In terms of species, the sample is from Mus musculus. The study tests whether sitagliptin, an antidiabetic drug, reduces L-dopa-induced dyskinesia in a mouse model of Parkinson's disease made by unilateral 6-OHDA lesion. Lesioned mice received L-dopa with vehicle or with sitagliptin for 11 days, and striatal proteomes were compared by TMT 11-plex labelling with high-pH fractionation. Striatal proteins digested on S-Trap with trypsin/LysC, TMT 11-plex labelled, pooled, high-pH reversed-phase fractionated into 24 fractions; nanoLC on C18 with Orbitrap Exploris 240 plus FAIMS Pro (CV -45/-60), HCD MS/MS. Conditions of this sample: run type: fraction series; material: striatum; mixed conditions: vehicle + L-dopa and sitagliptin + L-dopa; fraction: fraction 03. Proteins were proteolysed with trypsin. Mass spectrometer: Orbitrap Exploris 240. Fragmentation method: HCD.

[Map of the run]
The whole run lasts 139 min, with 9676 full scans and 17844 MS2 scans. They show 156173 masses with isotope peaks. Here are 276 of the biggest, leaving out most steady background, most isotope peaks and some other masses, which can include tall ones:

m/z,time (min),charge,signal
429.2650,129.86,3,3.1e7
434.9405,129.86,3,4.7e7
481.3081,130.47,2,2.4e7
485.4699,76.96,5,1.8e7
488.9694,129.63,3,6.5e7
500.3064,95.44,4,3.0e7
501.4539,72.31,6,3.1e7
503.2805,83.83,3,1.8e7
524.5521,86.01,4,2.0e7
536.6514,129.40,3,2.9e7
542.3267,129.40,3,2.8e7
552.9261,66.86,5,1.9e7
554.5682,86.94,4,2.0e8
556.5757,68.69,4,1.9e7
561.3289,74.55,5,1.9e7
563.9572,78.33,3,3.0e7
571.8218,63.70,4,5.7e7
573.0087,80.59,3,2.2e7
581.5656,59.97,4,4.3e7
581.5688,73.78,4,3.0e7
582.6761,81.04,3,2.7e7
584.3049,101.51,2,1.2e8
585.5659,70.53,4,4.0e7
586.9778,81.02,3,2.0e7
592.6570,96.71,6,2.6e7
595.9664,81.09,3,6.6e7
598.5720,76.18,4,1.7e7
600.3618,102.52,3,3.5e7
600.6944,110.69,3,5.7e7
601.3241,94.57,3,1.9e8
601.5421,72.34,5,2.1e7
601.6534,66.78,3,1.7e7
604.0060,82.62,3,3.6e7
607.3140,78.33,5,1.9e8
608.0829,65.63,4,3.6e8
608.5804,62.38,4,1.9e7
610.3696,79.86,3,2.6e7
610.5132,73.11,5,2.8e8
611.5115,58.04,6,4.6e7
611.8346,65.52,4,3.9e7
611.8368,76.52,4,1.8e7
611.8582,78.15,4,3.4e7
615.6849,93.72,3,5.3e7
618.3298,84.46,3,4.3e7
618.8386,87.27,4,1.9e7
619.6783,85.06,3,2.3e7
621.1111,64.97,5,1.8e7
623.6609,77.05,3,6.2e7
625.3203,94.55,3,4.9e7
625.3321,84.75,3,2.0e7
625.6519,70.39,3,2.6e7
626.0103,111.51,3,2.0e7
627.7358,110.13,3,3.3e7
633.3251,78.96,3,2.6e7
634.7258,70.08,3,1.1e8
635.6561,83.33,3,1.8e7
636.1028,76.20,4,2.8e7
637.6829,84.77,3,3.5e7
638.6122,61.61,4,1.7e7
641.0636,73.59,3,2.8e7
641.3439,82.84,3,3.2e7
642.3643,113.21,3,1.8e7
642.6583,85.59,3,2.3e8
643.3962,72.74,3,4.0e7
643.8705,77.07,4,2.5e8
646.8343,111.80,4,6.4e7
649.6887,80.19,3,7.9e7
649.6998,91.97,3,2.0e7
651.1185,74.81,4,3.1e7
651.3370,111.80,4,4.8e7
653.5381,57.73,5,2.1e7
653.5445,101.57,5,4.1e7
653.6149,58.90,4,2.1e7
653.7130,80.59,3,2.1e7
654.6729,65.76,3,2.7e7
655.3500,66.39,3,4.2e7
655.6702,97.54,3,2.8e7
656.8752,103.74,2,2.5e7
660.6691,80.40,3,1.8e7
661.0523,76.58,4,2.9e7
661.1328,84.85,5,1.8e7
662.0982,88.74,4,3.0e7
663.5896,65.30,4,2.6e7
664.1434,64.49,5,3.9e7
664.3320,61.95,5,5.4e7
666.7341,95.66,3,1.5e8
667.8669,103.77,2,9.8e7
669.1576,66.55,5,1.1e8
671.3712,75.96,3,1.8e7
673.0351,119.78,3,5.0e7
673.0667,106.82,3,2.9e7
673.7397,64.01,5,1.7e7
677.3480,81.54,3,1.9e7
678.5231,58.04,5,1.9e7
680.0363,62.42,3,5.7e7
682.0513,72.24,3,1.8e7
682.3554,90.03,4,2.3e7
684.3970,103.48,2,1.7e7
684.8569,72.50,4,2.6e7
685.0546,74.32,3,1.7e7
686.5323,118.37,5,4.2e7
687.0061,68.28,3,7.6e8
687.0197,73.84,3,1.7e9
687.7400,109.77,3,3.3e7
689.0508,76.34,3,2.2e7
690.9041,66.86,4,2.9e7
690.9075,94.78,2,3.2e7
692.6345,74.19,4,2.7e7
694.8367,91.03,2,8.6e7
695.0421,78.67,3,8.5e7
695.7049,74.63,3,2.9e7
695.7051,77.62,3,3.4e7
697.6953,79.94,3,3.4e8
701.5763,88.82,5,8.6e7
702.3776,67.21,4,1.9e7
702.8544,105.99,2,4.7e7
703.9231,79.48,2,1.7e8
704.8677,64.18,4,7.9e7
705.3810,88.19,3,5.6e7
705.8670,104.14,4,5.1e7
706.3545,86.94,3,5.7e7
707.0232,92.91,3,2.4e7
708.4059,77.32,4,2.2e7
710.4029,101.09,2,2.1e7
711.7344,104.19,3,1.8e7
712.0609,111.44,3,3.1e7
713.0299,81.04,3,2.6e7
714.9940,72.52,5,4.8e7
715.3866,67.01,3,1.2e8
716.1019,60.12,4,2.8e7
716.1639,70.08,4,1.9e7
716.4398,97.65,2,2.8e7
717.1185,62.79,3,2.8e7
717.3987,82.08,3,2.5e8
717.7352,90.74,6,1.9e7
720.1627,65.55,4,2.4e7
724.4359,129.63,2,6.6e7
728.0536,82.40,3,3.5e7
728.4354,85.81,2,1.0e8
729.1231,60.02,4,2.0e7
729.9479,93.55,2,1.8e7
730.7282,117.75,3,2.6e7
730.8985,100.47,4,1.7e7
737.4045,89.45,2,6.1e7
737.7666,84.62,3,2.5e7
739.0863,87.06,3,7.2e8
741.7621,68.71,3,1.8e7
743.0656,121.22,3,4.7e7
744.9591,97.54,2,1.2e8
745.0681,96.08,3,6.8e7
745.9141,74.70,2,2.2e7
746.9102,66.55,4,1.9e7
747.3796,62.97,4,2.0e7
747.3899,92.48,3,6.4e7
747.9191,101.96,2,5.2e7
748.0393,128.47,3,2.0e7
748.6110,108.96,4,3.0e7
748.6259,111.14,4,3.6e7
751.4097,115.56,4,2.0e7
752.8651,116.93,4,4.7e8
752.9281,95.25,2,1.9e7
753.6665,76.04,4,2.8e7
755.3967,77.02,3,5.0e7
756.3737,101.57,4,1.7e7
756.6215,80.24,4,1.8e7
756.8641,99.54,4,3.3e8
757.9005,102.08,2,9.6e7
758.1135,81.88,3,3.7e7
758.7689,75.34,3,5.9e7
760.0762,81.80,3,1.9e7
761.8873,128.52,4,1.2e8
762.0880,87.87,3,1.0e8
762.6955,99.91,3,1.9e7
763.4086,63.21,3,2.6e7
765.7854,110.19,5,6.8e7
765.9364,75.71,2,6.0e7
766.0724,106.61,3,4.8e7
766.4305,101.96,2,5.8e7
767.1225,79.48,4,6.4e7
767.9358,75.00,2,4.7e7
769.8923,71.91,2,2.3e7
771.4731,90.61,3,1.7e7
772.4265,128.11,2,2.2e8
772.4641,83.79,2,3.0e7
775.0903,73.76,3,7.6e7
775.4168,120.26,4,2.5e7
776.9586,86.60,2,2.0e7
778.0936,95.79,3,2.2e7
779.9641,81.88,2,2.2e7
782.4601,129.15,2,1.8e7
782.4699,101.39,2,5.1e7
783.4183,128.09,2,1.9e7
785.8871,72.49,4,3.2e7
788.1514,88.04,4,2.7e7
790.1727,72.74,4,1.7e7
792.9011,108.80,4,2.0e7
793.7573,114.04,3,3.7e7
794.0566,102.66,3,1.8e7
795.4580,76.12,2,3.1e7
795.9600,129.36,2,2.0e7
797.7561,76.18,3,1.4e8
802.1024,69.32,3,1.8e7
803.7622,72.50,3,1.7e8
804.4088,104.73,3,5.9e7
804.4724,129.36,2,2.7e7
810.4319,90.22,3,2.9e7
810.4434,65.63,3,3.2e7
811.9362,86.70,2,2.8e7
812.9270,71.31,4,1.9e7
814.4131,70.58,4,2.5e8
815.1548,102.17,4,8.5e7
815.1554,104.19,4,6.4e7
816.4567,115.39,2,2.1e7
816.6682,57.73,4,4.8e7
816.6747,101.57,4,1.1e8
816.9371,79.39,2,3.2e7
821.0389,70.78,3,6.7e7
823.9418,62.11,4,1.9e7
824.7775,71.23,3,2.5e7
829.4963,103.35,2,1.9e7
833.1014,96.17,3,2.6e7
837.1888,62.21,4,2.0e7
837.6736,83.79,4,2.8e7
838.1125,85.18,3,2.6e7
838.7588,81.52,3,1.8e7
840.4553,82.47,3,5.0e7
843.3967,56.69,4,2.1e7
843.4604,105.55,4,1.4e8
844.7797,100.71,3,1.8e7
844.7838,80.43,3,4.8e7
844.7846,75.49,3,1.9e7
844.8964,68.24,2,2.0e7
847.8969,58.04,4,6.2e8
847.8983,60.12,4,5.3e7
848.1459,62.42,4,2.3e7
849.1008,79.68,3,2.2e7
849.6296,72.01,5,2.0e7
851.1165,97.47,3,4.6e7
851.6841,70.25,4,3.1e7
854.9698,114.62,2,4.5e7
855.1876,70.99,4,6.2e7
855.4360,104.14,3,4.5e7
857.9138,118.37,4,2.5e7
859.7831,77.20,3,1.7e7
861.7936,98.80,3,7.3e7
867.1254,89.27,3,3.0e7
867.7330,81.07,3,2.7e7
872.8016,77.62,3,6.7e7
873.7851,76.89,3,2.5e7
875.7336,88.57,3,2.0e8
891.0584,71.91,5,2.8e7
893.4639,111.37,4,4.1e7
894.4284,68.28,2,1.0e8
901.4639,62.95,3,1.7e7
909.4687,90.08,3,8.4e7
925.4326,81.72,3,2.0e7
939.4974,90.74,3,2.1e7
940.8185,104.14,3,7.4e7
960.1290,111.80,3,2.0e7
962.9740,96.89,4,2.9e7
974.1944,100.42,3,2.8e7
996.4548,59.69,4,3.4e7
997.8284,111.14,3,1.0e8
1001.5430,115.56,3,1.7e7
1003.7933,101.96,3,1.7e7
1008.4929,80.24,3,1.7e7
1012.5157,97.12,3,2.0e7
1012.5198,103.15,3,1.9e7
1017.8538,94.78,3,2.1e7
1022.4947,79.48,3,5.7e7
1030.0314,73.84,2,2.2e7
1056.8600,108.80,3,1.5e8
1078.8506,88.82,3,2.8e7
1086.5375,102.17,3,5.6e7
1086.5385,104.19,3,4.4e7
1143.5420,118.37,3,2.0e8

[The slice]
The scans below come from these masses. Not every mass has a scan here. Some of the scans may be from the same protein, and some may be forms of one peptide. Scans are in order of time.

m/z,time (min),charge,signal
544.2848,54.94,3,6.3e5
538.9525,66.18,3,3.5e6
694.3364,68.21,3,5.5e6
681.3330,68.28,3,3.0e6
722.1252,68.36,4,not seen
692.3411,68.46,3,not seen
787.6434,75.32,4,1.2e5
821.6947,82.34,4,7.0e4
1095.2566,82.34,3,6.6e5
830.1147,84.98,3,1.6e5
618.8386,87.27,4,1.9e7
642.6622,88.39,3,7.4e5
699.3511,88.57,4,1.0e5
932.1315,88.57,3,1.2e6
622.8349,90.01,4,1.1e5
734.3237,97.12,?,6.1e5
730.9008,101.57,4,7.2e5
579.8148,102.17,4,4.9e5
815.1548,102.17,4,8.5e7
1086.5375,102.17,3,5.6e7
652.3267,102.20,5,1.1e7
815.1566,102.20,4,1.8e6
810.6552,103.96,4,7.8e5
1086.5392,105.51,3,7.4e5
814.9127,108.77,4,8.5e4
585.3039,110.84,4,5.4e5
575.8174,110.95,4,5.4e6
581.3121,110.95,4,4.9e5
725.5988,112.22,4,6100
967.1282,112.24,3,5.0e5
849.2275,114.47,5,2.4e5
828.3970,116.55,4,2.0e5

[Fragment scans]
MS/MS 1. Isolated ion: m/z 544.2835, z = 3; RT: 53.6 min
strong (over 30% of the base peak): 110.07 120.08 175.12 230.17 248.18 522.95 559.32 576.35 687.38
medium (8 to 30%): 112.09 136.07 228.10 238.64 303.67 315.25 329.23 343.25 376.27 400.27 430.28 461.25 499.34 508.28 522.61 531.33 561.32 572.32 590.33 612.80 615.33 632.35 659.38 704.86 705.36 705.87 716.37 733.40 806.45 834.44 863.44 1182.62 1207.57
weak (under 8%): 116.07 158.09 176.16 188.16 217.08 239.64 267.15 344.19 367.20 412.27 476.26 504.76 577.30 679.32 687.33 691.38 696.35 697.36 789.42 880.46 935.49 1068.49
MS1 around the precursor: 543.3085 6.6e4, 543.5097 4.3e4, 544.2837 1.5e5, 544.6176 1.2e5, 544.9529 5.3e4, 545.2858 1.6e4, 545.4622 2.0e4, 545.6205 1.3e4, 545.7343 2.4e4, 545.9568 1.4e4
Rank 1: [+229.1629]-ISEQFTAM[+15.9949]FRR, 99%
Fragment assignments: Imm-F 120.08, precursor-CH4SO+++ 522.95, b4 687.38, b3 559.32, y1 175.12, intact tag 230.17, a4 659.38, b2 430.28, b1 343.25, Imm-R-NH3 112.09, a3 531.33, y5-CH4SO 632.35, a5 806.45, b5 834.44, y6-CH4SO 733.40, a1 315.25, y4-CH4SO 561.32, y3-NH3 461.25, b6 935.49, y3++ 239.64, b2-H2O 412.27, y1-NH3 158.09, y5-NH3 679.32, y7-CH4SO 880.46, y5 696.35

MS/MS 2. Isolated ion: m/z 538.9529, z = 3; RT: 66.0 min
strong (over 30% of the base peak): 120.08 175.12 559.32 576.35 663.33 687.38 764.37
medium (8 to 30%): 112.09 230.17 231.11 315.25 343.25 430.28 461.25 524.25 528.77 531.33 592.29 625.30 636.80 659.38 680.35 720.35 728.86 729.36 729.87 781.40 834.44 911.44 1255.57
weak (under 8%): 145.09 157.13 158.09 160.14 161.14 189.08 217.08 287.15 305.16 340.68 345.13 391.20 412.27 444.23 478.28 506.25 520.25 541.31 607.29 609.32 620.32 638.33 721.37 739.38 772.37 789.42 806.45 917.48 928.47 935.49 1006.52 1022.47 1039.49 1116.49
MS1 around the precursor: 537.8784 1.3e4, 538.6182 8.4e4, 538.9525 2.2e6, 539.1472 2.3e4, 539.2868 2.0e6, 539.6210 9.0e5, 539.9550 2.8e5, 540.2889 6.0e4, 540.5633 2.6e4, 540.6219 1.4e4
Relative to scan 1, the neutral mass is about 15.99 Da lighter. Recurring here: that scan's b1, b2, b3, b4, b5, b6 and y1. Shifted by that mass: that scan's y5 to 680.35.
Rank 1: [+229.1629]-ISEQFTAMFRR, 99%
Fragment assignments: Imm-F 120.08, b3 559.32, b4 687.38, y1 175.12, y5-NH3 663.33, y6-NH3 764.37, b2 430.28, y4-NH3 592.29, intact tag 230.17, b1 343.25, a4 659.38, a3 531.33, y10++ 636.80, y3-NH3 461.25, y7-NH3 911.44, Imm-R-NH3 112.09, b5 834.44, y5 680.35, y10-NH3 1255.57, a1 315.25, y6 781.40, y8++ 528.77, b2-H2O 412.27, y4 609.32, y6++ 391.20, a5 806.45, y7 928.47, y5++ 340.68, y8-NH3 1039.49, b3-H2O 541.31, b6 935.49, int(SE) 217.08, y8-NH3++ 520.25, int(SE-CO) 189.08, y4++ 305.16, int(AMFR) 506.25, int(SEQ) 345.13, y3 478.28, y1-NH3 158.09, b7 1006.52, b6-H2O 917.48

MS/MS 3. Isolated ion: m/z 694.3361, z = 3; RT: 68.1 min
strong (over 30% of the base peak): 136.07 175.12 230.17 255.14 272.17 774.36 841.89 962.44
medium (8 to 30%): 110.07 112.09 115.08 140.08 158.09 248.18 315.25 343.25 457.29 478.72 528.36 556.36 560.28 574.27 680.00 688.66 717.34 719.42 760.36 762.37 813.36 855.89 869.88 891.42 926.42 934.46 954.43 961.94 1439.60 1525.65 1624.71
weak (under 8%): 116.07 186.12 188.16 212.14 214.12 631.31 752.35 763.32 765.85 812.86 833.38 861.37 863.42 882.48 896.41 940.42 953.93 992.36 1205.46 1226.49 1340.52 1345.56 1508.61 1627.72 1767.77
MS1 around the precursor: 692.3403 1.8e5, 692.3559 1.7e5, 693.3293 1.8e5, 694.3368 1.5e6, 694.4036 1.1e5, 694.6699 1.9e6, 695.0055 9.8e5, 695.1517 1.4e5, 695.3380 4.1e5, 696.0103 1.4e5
Rank 1: [+229.1629]-INVYYNEATGGNYVPR plus a sodium ion in place of a proton (+21.982 Da), site not determined, 90%
Fragment assignments: Imm-Y 136.07, intact tag 230.17, y2 272.17, y2-NH3 255.14, y1 175.12, b3 556.36, y15++ 869.88, b2 457.29, b4 719.42, a1 315.25, y9 934.46, b1 343.25, Imm-R-NH3 112.09, a3 528.36, y14 1624.71, y1-NH3 158.09, precursor-NH3+++ 688.66, y7 762.37, y14++ M+1 813.36, y13 1525.65, y13++ 763.32, y3++ 186.12, y15-NH3++ 861.37, y8 863.42, b5 882.48, y14++ 812.86, y13-NH3 1508.61, y5-NH3 631.31, int(NV) 214.12, y12-NH3 1345.56

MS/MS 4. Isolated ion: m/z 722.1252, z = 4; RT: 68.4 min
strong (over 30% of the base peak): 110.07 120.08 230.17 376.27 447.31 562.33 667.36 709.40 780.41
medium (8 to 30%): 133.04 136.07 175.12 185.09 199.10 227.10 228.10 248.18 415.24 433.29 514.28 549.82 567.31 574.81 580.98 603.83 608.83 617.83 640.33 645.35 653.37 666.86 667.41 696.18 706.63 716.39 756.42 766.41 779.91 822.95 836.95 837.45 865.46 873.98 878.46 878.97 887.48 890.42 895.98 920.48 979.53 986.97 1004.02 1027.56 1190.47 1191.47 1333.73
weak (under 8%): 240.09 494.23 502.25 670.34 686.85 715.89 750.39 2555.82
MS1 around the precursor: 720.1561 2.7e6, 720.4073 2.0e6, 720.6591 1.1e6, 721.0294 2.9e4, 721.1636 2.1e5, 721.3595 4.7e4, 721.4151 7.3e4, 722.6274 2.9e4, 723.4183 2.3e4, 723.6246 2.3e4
Rank 1: [+229.1629]-GSQQYRALTVPELTQQM[+15.9949]FDAK[+229.1629], 98%
Fragment assignments: b12++ 780.41, b10++ 667.36, intact tag 230.17, y1 376.27, y4 709.40, y2 447.31, Imm-F 120.08, y3 562.33, b9++ 617.83, Imm-Y 136.07, b13++ M+1 837.45, b14-NH3++ 878.97, b14++ 887.48, b13++ 836.95, b8++ 567.31, b10 1333.73, int(PE) 227.10, b9-H2O++ 608.83, b14-H2O++ 878.46, int(PE-CO) 199.10, b7-NH3++ 502.25, b11++ 715.89

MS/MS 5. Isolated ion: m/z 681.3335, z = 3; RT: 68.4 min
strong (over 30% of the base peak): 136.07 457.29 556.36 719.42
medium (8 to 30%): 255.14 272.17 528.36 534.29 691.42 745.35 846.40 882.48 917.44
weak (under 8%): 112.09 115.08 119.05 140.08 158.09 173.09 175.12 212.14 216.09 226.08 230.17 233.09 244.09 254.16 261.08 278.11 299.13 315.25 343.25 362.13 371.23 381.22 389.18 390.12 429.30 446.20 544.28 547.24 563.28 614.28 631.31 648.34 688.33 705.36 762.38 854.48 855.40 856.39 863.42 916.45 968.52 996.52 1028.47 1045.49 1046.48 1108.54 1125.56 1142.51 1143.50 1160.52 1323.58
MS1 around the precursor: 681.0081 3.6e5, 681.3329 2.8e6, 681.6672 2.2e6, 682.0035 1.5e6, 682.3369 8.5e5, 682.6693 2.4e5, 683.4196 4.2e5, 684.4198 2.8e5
Rank 1: unidentified

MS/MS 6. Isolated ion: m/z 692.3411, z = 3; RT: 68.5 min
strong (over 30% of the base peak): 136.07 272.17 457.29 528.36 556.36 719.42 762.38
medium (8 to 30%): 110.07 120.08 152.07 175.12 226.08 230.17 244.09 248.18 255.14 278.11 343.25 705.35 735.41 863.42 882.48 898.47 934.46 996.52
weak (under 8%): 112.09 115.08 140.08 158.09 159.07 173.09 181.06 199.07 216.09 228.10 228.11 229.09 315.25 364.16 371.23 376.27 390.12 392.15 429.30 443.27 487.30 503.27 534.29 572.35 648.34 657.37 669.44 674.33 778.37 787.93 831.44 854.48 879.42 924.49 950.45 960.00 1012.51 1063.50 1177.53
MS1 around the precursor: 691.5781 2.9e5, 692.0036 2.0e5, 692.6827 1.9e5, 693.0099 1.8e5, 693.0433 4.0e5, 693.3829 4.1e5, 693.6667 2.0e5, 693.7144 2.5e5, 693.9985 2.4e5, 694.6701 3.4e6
Rank 1: none found

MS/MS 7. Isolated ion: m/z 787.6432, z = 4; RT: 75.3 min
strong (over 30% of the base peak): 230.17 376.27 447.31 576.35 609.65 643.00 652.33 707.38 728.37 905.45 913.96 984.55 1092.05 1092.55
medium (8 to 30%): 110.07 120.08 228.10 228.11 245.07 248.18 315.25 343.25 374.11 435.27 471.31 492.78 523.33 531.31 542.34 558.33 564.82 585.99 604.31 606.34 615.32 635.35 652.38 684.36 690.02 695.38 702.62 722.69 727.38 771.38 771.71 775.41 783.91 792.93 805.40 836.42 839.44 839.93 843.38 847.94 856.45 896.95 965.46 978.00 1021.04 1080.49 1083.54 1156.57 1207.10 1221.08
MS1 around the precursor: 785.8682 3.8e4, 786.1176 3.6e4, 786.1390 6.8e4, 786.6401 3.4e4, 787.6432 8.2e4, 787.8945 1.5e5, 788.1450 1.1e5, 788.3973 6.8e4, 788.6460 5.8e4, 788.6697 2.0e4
Rank 1: [+229.1629]-LRQLEDERNSLQDQLDEEMEAK[+229.1629], 99%
Fragment assignments: y2 447.31, b13++ 913.96, b13+++ 609.65, intact tag 230.17, y3 576.35, y1 376.27, y4 707.38, b16++ M+1 1092.55, b16+++ 728.37, b16++ 1092.05, b14+++ 652.33, b6 984.55, b13-NH3++ 905.45, b6++ 492.78, y5 836.42, b14++ 978.00, b10-NH3++ 727.38, y3-H2O 558.33, b17+++ M+1 771.71, y7 1080.49, b16-NH3++ 1083.54, b1 343.25, b12-NH3++ 847.94, b15+++ 690.02, b17++ 1156.57, b8++ 635.35, b18++ 1221.08, y6 965.46, b5++ 435.27, b11-NH3++ 783.91, int(EDE) 374.11, b12++ 856.45, int(ED) 245.07, a1 315.25, b17+++ 771.38

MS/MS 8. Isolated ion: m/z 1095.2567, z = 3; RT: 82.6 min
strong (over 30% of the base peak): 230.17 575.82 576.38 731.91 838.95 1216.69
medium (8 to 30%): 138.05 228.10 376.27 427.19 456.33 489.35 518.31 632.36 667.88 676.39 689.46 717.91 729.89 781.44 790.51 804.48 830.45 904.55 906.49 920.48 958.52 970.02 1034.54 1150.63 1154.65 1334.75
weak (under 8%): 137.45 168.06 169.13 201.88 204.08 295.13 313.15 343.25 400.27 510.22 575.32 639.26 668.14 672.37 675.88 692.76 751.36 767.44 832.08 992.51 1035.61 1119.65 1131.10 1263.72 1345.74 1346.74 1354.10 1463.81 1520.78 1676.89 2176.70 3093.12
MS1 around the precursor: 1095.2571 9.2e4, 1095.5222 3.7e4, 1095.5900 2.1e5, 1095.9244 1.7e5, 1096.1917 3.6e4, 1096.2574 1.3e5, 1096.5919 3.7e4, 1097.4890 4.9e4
Rank 1: [+229.1629]-GIYK[+229.1629]DDIAQVDYVEPSQNTISLK[+229.1629], 99%
Fragment assignments: b11++ 838.95, b6++ 575.82, y3 576.38, b9++ 731.91, y9 1216.69, intact tag 230.17, y1 376.27, b5++ 518.31, b12++ 920.48, b8++ 667.88, b6 1150.63, b7++ 632.36, y4 689.46, y6 904.55, y5 790.51, y2 489.35, b10++ 781.44, b13++ 970.02, b11-NH3++ 830.45, int(PSQN) 427.19, b14++ 1034.54, b8 1334.75, int(PSQ-H2O) 295.13, b7 1263.72, y10 M+1 1346.74, b5 1035.61, b11 1676.89, y8 1119.65, y10 1345.74, int(PSQ) 313.15, b2 400.27

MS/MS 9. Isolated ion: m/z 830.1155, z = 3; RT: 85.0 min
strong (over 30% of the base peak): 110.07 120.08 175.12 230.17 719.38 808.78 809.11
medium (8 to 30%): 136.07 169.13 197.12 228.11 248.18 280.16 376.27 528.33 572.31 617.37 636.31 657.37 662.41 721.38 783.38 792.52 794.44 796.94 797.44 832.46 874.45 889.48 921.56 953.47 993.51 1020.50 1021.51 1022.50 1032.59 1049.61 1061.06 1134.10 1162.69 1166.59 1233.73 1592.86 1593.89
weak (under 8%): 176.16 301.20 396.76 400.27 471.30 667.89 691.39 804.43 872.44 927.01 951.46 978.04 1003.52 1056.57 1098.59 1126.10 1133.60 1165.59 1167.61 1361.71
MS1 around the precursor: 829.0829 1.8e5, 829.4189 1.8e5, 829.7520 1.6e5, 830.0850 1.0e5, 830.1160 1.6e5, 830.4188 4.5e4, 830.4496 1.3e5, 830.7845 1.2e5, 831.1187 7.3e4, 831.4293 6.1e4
Rank 1: [+229.1629]-M[+15.9949]SATFIGNSTAIQELFK[+229.1629]R, 45% / [+229.1629]-M[+15.9949]ASTFIGNSTAIQELFK[+229.1629]R, 35% / [+229.1629]-MSSTFIGNSTAIQELFK[+229.1629]R, 10%
The fragments do not clearly separate these candidates.
Fragment assignments for the first candidate: precursor-CH4SO+++ M+1 809.11, intact tag 230.17, precursor-CH4SO+++ 808.78, Imm-F 120.08, y1 175.12, b5-CH4SO 719.38, y12 1592.86, b6-CH4SO 832.46, b4-CH4SO 572.31, b5 783.38, y6 1049.61, y7 1162.69, y5 921.56, y6-NH3 1032.59, y12++ M+1 797.44, y4 792.52, b7-CH4SO 889.48, y12++ 796.94, y8++ 617.37, b4 636.31, y8 1233.73, y3-NH3 662.41, y4++ 396.76, b8-CH4SO 1003.52, y17++ 1056.57, y14++ 927.01, y9++ 667.89

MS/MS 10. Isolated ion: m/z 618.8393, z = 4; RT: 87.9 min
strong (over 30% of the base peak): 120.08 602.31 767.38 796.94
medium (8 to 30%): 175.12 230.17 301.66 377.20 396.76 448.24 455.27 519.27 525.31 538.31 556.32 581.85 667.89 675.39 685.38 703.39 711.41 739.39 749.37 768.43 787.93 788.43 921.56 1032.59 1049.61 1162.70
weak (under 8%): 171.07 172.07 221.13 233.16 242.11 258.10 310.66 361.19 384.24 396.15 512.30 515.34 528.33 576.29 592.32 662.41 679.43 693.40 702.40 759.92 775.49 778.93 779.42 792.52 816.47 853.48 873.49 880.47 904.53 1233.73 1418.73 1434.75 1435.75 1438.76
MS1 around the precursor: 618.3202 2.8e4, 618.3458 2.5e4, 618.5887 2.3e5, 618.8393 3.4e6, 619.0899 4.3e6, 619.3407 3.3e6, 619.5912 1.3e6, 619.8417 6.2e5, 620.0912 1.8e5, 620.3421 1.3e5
Rank 1: [+229.1629]-M[+15.9949]AATFIGNSTAIQELFK[+229.1629]R, 80% / [+229.1629]-MSATFIGNSTAIQELFK[+229.1629]R, 20%
The fragments do not clearly separate these candidates.
Fragment assignments for the first candidate: Imm-F 120.08, b5 767.38, y12++ 796.94, b4-H2O 602.31, b4-CH4SO 556.32, y12-NH3++ 788.43, y9++ 667.89, b5-CH4SO 703.39, b3 519.27, y7++ 581.85, y10++ 711.41, b2 448.24, y6 1049.61, b5-H2O 749.37, a5 739.39, y1 175.12, b3-CH4SO 455.27, y6++ 525.31, y11++ 768.43, y6-NH3 1032.59, y7 1162.70, intact tag 230.17, y12-H2O++ 787.93, b1 377.20, y4++ 396.76, y5 921.56, y3-NH3 662.41, int(GN) 172.07, y4 792.52, y13++ 853.48, y8 1233.73, y5-NH3 904.53, y11-NH3++ 759.92, y4-NH3 775.49, b6 880.47, b2-CH4SO 384.24, y3 679.43, b7-CH4SO 873.49, y10-H2O++ 702.40, y2-NH3 515.34, b6-CH4SO 816.47, int(QE) 258.10

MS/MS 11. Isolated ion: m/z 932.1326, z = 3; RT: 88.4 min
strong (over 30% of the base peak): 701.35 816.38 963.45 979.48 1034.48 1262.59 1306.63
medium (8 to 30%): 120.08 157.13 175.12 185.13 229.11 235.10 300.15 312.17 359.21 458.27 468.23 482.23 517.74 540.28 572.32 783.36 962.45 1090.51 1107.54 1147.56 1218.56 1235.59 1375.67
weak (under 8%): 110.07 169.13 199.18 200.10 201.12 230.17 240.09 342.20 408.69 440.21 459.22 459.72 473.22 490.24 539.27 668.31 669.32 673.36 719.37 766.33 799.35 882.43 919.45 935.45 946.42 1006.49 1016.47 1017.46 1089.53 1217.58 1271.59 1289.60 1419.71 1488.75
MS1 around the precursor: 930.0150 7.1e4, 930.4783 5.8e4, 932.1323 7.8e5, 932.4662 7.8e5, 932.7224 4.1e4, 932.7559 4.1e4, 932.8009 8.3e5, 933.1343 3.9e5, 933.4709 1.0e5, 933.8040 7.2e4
Rank 1: [+229.1629]-EVNEN[+0.9840]FAIDLIAQQPVNEVEHR, 99%
Fragment assignments: y8 979.48, b5 816.38, b9 1262.59, b6 963.45, b7 1034.48, b4 701.35, y11 1306.63, y2 312.17, Imm-F 120.08, b3 572.32, int(AID) 300.15, y1 175.12, b10 1375.67, y9 1107.54, y6 783.36, y10 1235.59, b2 458.27, y4 540.28, y9-NH3 1090.51, y8-NH3 962.45, int(ID) 229.11, int(AI) 185.13, b8 1147.56, b1 359.21, y10-NH3 1218.56, int(AI-CO) 157.13, int(AQ) 200.10, y5 669.32, y12 1419.71, int(PVNE) 440.21, a4 673.36, intact tag 230.17, y11-NH3 1289.60, y7 882.43, int(ID-CO) 201.12, y6-NH3 766.33, Imm-H 110.07, a7 1006.49, y9-H2O 1089.53, int(IDL) 342.20, a6 935.45, b11 1488.75, int(PVNEVE) 668.31, b7-NH3 1017.46, b6-NH3 946.42, y10-H2O 1217.58, b7-H2O 1016.47, b5-NH3 799.35, y8++ 490.24, int(PVNEV) 539.27

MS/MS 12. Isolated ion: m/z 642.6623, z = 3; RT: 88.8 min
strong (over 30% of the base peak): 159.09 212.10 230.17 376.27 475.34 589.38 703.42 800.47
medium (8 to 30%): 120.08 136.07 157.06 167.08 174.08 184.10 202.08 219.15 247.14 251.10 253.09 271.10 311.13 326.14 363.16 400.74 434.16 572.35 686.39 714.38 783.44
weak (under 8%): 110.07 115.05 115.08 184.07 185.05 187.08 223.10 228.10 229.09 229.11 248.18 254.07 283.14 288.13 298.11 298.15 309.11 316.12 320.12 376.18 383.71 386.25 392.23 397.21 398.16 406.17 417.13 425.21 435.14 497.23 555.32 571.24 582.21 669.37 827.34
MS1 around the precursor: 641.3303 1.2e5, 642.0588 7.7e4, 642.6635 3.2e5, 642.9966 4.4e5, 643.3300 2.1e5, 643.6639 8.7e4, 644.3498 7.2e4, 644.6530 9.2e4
Rank 1: NSSYFVEWIPNNVK[+229.1629], 99%
Fragment assignments: y1 376.27, y5 800.47, Imm-W 159.09, y4 703.42, y3 589.38, int(PN) 212.10, y2 475.34, intact tag 230.17, int(PNN) 326.14, b2 202.08, b3-H2O 271.10, Imm-Y 136.07, y5++ 400.74, Imm-F 120.08, y5-NH3 783.44, y4-NH3 686.39, b4-H2O 434.16, int(YF) 311.13, y3-NH3 572.35, int(FV-CO) 219.15, int(FV) 247.14, int(SY) 251.10, a2 174.08, int(PN-CO) 184.10, int(EW) 316.12, int(YF-CO) 283.14, int(EW-CO) 288.13, int(EW-H2O) 298.11, int(SYF) 398.16, int(PNNV) 425.21, int(FVE) 376.18, int(SY-CO) 223.10, b5-NH3 582.21, b4-NH3 435.14, y5-NH3++ 392.23, int(VE) 229.11, int(NN) 229.09, b2-H2O 184.07, b2-NH3 185.05, int(SYFV) 497.23, b7 827.34

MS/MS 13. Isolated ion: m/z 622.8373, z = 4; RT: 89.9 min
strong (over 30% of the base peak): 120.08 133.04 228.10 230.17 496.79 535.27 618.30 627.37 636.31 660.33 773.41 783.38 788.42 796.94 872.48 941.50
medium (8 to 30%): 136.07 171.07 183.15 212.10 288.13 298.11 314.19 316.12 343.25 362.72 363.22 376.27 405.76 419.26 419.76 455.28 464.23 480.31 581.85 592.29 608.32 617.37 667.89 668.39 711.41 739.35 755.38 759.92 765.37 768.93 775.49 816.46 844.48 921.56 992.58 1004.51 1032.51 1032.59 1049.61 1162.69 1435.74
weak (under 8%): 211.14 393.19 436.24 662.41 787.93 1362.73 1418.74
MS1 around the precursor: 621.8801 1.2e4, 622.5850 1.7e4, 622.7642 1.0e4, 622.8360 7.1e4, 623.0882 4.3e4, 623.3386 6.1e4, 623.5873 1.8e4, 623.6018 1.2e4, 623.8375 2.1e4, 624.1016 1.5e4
Rank 1: [+229.1629]-M[+31.9898]AATFIGNSTAIQELFK[+229.1629]R, 55% / [+229.1629]-M[+15.9949]SATFIGNSTAIQELFK[+229.1629]R, 30%
The fragments do not clearly separate these candidates.
Fragment assignments for the first candidate: b4 636.31, Imm-F 120.08, b5 783.38, y12++ 796.94, y12-NH3++ 788.42, b3 535.27, b4-H2O 618.30, intact tag 230.17, y8++ 617.37, y7++ 581.85, a5 755.38, b2 464.23, y10++ 711.41, b5-H2O 765.37, y9++ M+1 668.39, y9++ 667.89, y6 1049.61, y13-H2O++ 844.48, y4-NH3 775.49, y7 1162.69, a4 608.32, y6-NH3 1032.59, y5 921.56, y11-NH3++ 759.92, y12-H2O++ 787.93, y3-NH3 662.41, a2 436.24, b1 393.19

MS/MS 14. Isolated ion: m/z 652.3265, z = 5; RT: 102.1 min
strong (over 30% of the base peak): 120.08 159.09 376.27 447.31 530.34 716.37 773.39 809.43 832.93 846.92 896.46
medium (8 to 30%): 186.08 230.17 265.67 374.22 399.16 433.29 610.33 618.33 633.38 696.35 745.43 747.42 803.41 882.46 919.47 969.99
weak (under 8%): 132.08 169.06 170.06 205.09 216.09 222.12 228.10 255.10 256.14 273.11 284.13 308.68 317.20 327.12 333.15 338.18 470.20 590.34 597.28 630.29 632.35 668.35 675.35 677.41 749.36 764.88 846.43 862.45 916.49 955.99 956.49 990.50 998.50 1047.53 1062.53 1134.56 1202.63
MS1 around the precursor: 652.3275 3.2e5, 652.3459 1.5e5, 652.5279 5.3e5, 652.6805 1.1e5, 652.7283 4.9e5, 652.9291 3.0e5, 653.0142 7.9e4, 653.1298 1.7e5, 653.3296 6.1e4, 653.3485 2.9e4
Rank 1: [+229.1629]-SGPFGQIFRPDNFVFGQSGAGN[+0.9840]NWAK[+229.1629], 95% / [+229.1629]-SGPFGQIFRPDNFVFGQSGAGNN[+0.9840]WAK[+229.1629], 5%
Positional isomers that this scan does not fully resolve.
Fragment assignments for the first candidate: Imm-F 120.08, y2 447.31, b12++ 773.39, y1 376.27, Imm-W 159.09, b13++ 846.92, b11++ 716.37, b14++ 896.46, y3 633.38, intact tag 230.17, b6 803.41, b2 374.22, y6 919.47, b4 618.33, y4 747.42, b15++ 969.99, b9++ 610.33, int(GQ) 186.08, b16++ 998.50, y8 1047.53, b12-NH3++ 764.88, y3-NH3++ 308.68, y9 1134.56, b5 675.35, int(FGQ) 333.15, b1 317.20, b7 916.49, int(PDN) 327.12, int(FG) 205.09, b9-NH3 1202.63, int(GQS-H2O) 255.10, b17++ 1062.53, y5 862.45, int(GQS) 273.11, int(QS) 216.09, a4 590.34, y7 990.50

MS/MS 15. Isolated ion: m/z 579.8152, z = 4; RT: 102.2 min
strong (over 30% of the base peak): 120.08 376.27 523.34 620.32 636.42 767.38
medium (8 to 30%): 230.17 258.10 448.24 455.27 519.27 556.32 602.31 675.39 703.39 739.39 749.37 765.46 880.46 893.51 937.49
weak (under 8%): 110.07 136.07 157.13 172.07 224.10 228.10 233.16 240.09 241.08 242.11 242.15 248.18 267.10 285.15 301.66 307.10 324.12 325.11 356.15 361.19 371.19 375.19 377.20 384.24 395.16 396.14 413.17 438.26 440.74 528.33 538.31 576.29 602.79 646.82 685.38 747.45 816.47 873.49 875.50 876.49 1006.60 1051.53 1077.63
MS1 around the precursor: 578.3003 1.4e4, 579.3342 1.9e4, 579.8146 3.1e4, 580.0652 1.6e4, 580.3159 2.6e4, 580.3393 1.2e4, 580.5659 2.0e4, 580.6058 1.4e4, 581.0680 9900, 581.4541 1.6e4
Rank 1: [+229.1629]-M[+15.9949]AATFIGNSTAIQELFK[+229.1629], 65% / [+229.1629]-MSATFIGNSTAIQELFK[+229.1629], 30%
The fragments do not clearly separate these candidates.
Fragment assignments for the first candidate: y2 523.34, Imm-F 120.08, y1 376.27, b5 767.38, b4 620.32, y3 636.42, b4-H2O 602.31, y4 765.46, intact tag 230.17, b4-CH4SO 556.32, b6 880.46, b5-CH4SO 703.39, b3 519.27, b2 448.24, y5 893.51, b5-H2O 749.37, b7 937.49, b3-CH4SO 455.27, int(QE) 258.10, a5 739.39, y5-NH3 876.49, b6-CH4SO 816.47, b1 377.20, y6 1006.60, int(IQ) 242.15, int(IQE) 371.19, y4-H2O 747.45, b8 1051.53, y5-H2O++ 438.26, b7-CH4SO 873.49, b2-CH4SO 384.24, int(GN) 172.07, y5-H2O 875.50, int(IGN) 285.15, y7 1077.63, int(QE-H2O) 240.09

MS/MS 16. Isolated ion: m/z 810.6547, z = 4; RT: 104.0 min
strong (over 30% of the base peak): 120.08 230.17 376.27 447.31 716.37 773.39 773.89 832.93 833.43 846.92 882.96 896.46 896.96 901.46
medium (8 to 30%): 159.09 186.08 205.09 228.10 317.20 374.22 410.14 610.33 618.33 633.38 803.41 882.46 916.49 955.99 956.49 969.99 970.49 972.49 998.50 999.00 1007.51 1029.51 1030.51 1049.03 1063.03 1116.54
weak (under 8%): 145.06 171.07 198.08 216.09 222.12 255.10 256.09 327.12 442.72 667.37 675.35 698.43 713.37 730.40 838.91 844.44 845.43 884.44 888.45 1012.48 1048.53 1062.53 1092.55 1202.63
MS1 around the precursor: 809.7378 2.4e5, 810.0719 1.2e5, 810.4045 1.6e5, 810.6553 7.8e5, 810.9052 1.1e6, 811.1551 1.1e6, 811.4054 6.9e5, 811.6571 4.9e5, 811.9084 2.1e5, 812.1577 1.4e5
Relative to scan 14, the neutral mass is about 18.01 Da lighter. Recurring here: that scan's b13++, b14++, b15++, b16++, b17++, y1, y2 and y3. Shifted by that mass: that scan's y5 to 844.44, y6 to 901.46, y7 to 972.49, y8 to 1029.51, y9 to 1116.54.
Rank 1: [+229.1629]-SGPFGQIFRPDNFVFGQSGAGNN[-17.0265]WAK[+229.1629], 65% / [+229.1629]-SGPFGQIFRPDNFVFGQSGAGN[-17.0265]NWAK[+229.1629], 5%
Positional isomers that this scan does not fully resolve.
Fragment assignments for the first candidate: Imm-F 120.08, y2 447.31, b12++ M+1 773.89, b13++ 846.92, b14++ M+1 896.96, y1 376.27, b12++ 773.39, b11++ 716.37, b14++ 896.46, intact tag 230.17, y6 901.46, b15++ M+1 970.49, b16++ M+1 999.00, Imm-W 159.09, b6 803.41, b16++ 998.50, b15++ 969.99, y9 1116.54, y3 633.38, int(GQ) 186.08, b17++ M+1 1063.03, b7 916.49, b2 374.22, y7 972.49, y8 1029.51, int(FG) 205.09, b4 618.33, b9++ 610.33, b1 317.20, int(SG) 145.06, b9-NH3 1202.63, int(QS-H2O) 198.08, b5 675.35, b17++ 1062.53, y6-NH3++ 442.72, y4 730.40, y6-NH3 884.44, int(PDN) 327.12, y4-NH3 713.37, y5 844.44, int(QS) 216.09, y8-NH3 1012.48, y14-H2O++ 838.91

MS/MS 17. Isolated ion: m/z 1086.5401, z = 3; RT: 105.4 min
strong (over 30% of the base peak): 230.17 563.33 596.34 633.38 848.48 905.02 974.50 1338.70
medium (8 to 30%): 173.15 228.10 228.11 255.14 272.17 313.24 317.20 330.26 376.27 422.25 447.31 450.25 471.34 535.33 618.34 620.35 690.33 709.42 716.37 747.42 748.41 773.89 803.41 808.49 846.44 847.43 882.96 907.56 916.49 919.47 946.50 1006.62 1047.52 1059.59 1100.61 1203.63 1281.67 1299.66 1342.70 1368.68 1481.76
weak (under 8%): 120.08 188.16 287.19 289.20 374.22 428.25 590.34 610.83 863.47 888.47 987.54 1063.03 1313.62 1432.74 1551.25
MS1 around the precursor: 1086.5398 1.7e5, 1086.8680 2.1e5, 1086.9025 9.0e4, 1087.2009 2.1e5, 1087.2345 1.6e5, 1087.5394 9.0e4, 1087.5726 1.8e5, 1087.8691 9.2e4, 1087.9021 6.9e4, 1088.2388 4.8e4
The same neutral mass as scan 14, at another charge, but 3 min later. A modification may sit on another residue here, which would move the fragments between the two sites. Shared peaks include scan 14's b6, b7, b11++, y1, y2, y3, y6 and y8.
Rank 1: [+229.1629]-SGPFGQIFRPDNFVFGQSGAGNN[+0.9840]WAK[+229.1629], 75% / [+229.1629]-SGPFGQIFRPDNFVFGQSGAGN[+0.9840]NWAK[+229.1629], 10%
Positional isomers that this scan does not fully resolve.
Fragment assignments for the first candidate: intact tag 230.17, y3 633.38, y1 376.27, b6 803.41, b11++ 716.37, y2 447.31, y4 748.41, b7 916.49, b1 317.20, b4 618.34, y8 1047.52, y6 919.47, b2 374.22, Imm-F 120.08, a1 289.20, a4 590.34

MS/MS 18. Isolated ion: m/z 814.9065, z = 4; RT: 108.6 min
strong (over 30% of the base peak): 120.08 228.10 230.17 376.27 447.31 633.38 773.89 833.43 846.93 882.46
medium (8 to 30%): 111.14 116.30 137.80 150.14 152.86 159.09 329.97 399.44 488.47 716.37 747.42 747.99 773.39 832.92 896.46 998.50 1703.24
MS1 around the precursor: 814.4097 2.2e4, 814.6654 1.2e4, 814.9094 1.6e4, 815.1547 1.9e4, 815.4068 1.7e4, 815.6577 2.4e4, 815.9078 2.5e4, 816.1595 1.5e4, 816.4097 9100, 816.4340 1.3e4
Compared with scan 14, the neutral mass is about 1.00 Da lighter. The peaks in common include that scan's b12++, b13++, b14++, b16++, y1, y2, y3 and y4.
Rank 1: [+229.1629]-SGPFGQIFRPDNFVFGQSGAGNNWAK[+229.1629], 90%
Fragment assignments: y2 447.31, Imm-F 120.08, y1 376.27, y3 633.38, intact tag 230.17, b13++ 846.93, y13-H2O++ 773.89, b14++ 896.46, b11++ 716.37, b12++ 773.39, Imm-W 159.09, b16++ 998.50, y4 747.42

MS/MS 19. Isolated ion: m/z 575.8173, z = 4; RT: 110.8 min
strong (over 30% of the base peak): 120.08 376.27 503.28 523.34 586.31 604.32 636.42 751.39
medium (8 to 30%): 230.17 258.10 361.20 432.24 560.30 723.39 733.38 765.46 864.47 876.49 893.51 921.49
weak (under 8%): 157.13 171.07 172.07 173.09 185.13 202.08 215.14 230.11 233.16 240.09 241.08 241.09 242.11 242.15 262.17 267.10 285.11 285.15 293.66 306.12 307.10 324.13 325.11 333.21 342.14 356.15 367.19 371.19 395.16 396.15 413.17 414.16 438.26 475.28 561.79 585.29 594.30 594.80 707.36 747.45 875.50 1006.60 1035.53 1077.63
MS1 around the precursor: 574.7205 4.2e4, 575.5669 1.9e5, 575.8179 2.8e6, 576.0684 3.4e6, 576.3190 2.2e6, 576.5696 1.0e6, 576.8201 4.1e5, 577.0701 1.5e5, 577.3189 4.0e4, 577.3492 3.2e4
Rank 1: [+229.1629]-MAATFIGNSTAIQELFK[+229.1629], 99%
Fragment assignments: Imm-F 120.08, y2 523.34, b4 604.32, b5 751.39, y1 376.27, b4-H2O 586.31, y3 636.42, b3 503.28, y4 765.46, b6 864.47, b5-H2O 733.38, intact tag 230.17, b2 432.24, a5 723.39, y5 893.51, b7 921.49, b1 361.20, y5-NH3 876.49, int(QE) 258.10, y6 1006.60, int(GN) 172.07, y4-H2O 747.45, int(IQ) 242.15, b8 1035.53, int(AI-CO) 157.13, int(IQE) 371.19, a3 475.28, int(QE-H2O) 240.09, y5-H2O++ 438.26, int(NS) 202.08, int(IGN) 285.15, y7 1077.63, y2++ 262.17, int(AI) 185.13, y5-H2O 875.50, int(AT) 173.09, int(QE-CO) 230.11, a1 333.21

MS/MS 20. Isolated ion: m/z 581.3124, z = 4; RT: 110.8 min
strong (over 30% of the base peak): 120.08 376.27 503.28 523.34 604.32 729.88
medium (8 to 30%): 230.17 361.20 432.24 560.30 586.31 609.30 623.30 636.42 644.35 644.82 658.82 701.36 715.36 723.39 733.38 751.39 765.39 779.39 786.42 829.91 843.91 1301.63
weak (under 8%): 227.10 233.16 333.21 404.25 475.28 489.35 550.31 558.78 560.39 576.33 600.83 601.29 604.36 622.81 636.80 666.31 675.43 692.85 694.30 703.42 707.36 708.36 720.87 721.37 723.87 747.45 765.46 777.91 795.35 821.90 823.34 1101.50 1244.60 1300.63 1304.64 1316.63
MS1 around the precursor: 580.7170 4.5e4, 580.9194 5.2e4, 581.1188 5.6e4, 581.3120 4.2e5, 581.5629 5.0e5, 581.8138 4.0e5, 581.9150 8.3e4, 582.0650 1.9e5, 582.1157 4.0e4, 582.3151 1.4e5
Rank 1: unassigned

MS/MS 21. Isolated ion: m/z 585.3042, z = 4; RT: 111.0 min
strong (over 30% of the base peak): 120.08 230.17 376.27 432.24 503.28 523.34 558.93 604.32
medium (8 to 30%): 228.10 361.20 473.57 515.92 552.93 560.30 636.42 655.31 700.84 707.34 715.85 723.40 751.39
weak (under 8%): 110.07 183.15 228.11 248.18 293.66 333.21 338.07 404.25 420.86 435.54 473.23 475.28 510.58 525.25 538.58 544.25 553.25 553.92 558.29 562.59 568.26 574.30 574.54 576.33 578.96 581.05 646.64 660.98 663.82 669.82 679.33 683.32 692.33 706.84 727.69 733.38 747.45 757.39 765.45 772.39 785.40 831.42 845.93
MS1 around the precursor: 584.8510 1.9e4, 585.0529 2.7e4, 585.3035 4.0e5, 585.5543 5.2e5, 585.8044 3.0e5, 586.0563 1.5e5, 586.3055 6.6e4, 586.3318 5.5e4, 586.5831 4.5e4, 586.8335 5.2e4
Against scan 19, the neutral mass is about 37.95 Da heavier. The peaks in common include that scan's b1, b2, b3, b4, b5, y1, y2 and y3.
Rank 1: [+229.1629]-MAATFIGNSTAIQELFK[+229.1629] with a calcium ion in place of two protons (+37.947 Da); the site is not settled, 90%
Fragment assignments: Imm-F 120.08, b4 604.32, b3 503.28, intact tag 230.17, y2 523.34, y1 376.27, b2 432.24, b5 751.39, y3 636.42, b1 361.20, a5 723.40, y10-NH3++ 700.84, a4 576.33, b5-H2O 733.38, a3 475.28, precursor-NH3++++ 581.05, y7++ 558.29, a1 333.21, y4-H2O 785.40, a2 404.25

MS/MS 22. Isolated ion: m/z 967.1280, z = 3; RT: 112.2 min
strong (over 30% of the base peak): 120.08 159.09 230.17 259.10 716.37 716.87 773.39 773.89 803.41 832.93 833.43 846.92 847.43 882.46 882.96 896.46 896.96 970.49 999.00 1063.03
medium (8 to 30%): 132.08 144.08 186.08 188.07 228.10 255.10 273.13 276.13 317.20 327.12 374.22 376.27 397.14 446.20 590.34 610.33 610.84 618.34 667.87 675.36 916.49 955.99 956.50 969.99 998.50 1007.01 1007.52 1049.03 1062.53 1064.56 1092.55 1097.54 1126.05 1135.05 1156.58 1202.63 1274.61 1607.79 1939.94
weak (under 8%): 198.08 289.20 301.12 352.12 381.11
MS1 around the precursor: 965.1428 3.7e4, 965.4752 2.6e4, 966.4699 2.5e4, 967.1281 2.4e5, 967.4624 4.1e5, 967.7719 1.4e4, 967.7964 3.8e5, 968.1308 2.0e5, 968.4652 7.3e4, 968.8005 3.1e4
Relative to scan 18, the neutral mass is about 357.23 Da lighter. Shared peaks include that scan's b11++, b12++, b13++, b14++ and b16++.
Rank 1: [+229.1629]-SGPFGQIFRPDNFVFGQSGAGNNWA, 99%
Fragment assignments: Imm-W 159.09, b11++ M+1 716.87, b11++ 716.37, Imm-F 120.08, b12++ M+1 773.89, intact tag 230.17, b13++ 846.92, b14++ 896.46, b12++ 773.39, b15++ M+1 970.49, b6 803.41, b4 618.34, b7 916.49, b15++ 969.99, b9-NH3 1202.63, b1 317.20, y2 276.13, b2 374.22, b5 675.36, b9++ 610.33, int(GAG) 186.08, int(PDN) 327.12, b16++ 998.50, a4 590.34, b17++ 1062.53, b18-NH3++ 1097.54, b19-NH3++ 1126.05, a1 289.20

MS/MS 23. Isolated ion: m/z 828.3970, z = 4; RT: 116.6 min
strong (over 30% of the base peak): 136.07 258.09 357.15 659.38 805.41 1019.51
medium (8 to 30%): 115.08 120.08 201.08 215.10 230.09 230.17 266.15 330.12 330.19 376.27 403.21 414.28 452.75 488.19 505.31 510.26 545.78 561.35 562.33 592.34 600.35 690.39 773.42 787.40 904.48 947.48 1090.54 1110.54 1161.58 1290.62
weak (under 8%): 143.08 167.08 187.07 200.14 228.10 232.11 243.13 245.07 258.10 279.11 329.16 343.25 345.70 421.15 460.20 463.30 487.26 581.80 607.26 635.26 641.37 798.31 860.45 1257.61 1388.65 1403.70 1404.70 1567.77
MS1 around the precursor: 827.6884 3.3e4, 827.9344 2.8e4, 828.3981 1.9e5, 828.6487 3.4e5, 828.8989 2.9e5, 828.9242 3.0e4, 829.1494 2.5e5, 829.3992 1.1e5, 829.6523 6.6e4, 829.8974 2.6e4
Rank 1: [+229.1629]-LAFEDVDAAELYPC[+57.0215]VMFYSSNPGEK[+229.1629], 99%
Fragment assignments: y4 659.38, b5 805.41, b7 1019.51, int(PC[+57.0215]V) 357.15, int(PC[+57.0215]) 258.09, Imm-Y 136.07, y1 376.27, y3 562.33, b4 690.39, intact tag 230.17, b3 561.35, y4++ 330.19, b8 1090.54, b10 1290.62, y7 947.48, b6 904.48, int(DVD) 330.12, Imm-F 120.08, y2 505.31, b2 414.28, int(PC[+57.0215]VM) 488.19, y8 1110.54, int(PC[+57.0215]-CO) 230.09, b9 1161.58, int(AE) 201.08, y5 773.42, int(AA-CO) 115.08, int(DV) 215.10, b5-H2O 787.40, y6 860.45, b1 343.25, b11 M+1 1404.70, y9 1257.61, int(PC[+57.0215]VMF) 635.26, y10 1388.65, y4-H2O 641.37, int(DA) 187.07, b11 1403.70, int(EL) 243.13, int(YPC[+57.0215]) 421.15, int(ED) 245.07, int(AA) 143.08, int(MF) 279.11, int(DAA) 258.10, int(PC[+57.0215]VMFY) 798.31

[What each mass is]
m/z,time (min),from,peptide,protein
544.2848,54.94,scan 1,[+229.1629]-ISEQFTAM[+15.9949]FRR,Tubb4a (or a close relative)
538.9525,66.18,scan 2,[+229.1629]-ISEQFTAMFRR,Tubb4a (or a close relative)
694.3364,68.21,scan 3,[+229.1629]-INVYYNEATGGNYVPR + a sodium ion in place of a proton (+21.982 Da) (site open),Tubb4a
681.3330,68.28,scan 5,unlabelled,-
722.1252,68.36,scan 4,[+229.1629]-GSQQYRALTVPELTQQM[+15.9949]FDAK[+229.1629],Tubb4a (or a close relative)
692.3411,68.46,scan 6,unlabelled,-
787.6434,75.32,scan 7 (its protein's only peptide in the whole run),[+229.1629]-LRQLEDERNSLQDQLDEEMEAK[+229.1629],Myh11 (rests on one peptide)
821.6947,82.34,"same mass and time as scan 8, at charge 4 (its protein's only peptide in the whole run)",[+229.1629]-GIYK[+229.1629]DDIAQVDYVEPSQNTISLK[+229.1629],Supt5h (rests on one peptide)
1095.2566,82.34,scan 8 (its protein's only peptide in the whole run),[+229.1629]-GIYK[+229.1629]DDIAQVDYVEPSQNTISLK[+229.1629],Supt5h (rests on one peptide)
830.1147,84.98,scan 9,[+229.1629]-M[+15.9949]SATFIGNSTAIQELFK[+229.1629]R (only a guess),"Tubb4b (or a close relative), if the peptide is right"
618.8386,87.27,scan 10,[+229.1629]-M[+15.9949]AATFIGNSTAIQELFK[+229.1629]R (uncertain),"Tubb4a, if the peptide is right"
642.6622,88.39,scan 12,NSSYFVEWIPNNVK[+229.1629],Tubb4a (or a close relative)
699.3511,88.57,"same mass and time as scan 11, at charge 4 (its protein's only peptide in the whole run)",[+229.1629]-EVNEN[+0.9840]FAIDLIAQQPVNEVEHR,Ndufs6 (rests on one peptide)
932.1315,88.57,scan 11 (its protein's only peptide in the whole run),[+229.1629]-EVNEN[+0.9840]FAIDLIAQQPVNEVEHR,Ndufs6 (rests on one peptide)
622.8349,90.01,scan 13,[+229.1629]-M[+31.9898]AATFIGNSTAIQELFK[+229.1629]R (uncertain),"Tubb4a, if the peptide is right"
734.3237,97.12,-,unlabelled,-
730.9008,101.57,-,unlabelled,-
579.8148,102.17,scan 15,[+229.1629]-M[+15.9949]AATFIGNSTAIQELFK[+229.1629] (uncertain),"Tubb4a, if the peptide is right"
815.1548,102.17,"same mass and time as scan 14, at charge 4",[+229.1629]-SGPFGQIFRPDNFVFGQSGAGN[+0.9840]NWAK[+229.1629] (site uncertain),Tubb4a (or a close relative)
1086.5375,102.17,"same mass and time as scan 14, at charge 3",[+229.1629]-SGPFGQIFRPDNFVFGQSGAGN[+0.9840]NWAK[+229.1629] (site uncertain),Tubb4a (or a close relative)
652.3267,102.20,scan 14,[+229.1629]-SGPFGQIFRPDNFVFGQSGAGN[+0.9840]NWAK[+229.1629] (site uncertain),Tubb4a (or a close relative)
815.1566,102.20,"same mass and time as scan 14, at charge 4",[+229.1629]-SGPFGQIFRPDNFVFGQSGAGN[+0.9840]NWAK[+229.1629] (site uncertain),Tubb4a (or a close relative)
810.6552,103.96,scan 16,[+229.1629]-SGPFGQIFRPDNFVFGQSGAGNN[-17.0265]WAK[+229.1629] (uncertain),"Tubb4a (or a close relative), if the peptide is right"
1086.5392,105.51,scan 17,[+229.1629]-SGPFGQIFRPDNFVFGQSGAGNN[+0.9840]WAK[+229.1629] (site uncertain),Tubb4a (or a close relative)
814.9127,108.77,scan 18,[+229.1629]-SGPFGQIFRPDNFVFGQSGAGNNWAK[+229.1629],Tubb4a (or a close relative)
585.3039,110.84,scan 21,[+229.1629]-MAATFIGNSTAIQELFK[+229.1629] with a calcium ion in place of two protons (+37.947 Da); the site is not settled,Tubb4a
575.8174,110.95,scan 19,[+229.1629]-MAATFIGNSTAIQELFK[+229.1629],Tubb4a
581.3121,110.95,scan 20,unlabelled,-
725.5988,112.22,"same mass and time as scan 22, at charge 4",[+229.1629]-SGPFGQIFRPDNFVFGQSGAGNNWA,Tubb4a (or a close relative)
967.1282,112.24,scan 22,[+229.1629]-SGPFGQIFRPDNFVFGQSGAGNNWA,Tubb4a (or a close relative)
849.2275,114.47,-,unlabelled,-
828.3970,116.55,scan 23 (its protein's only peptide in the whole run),[+229.1629]-LAFEDVDAAELYPC[+57.0215]VMFYSSNPGEK[+229.1629],Herc1 (rests on one peptide)

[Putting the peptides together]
- Scans 1, 2, 3, 4, 12, 14, 17, 18, 19, 21 and 22: 7 peptides of Tubulin beta-4A chain (Tubb4a, Q9D6F9). These scans cover residues 47-62, 78-103, 277-297, 337-350, 363-379 and 381-391 of its 444 residues. 5 of the peptides could also come from a close relative. Scans 10, 13, 15 and 16 may belong here too.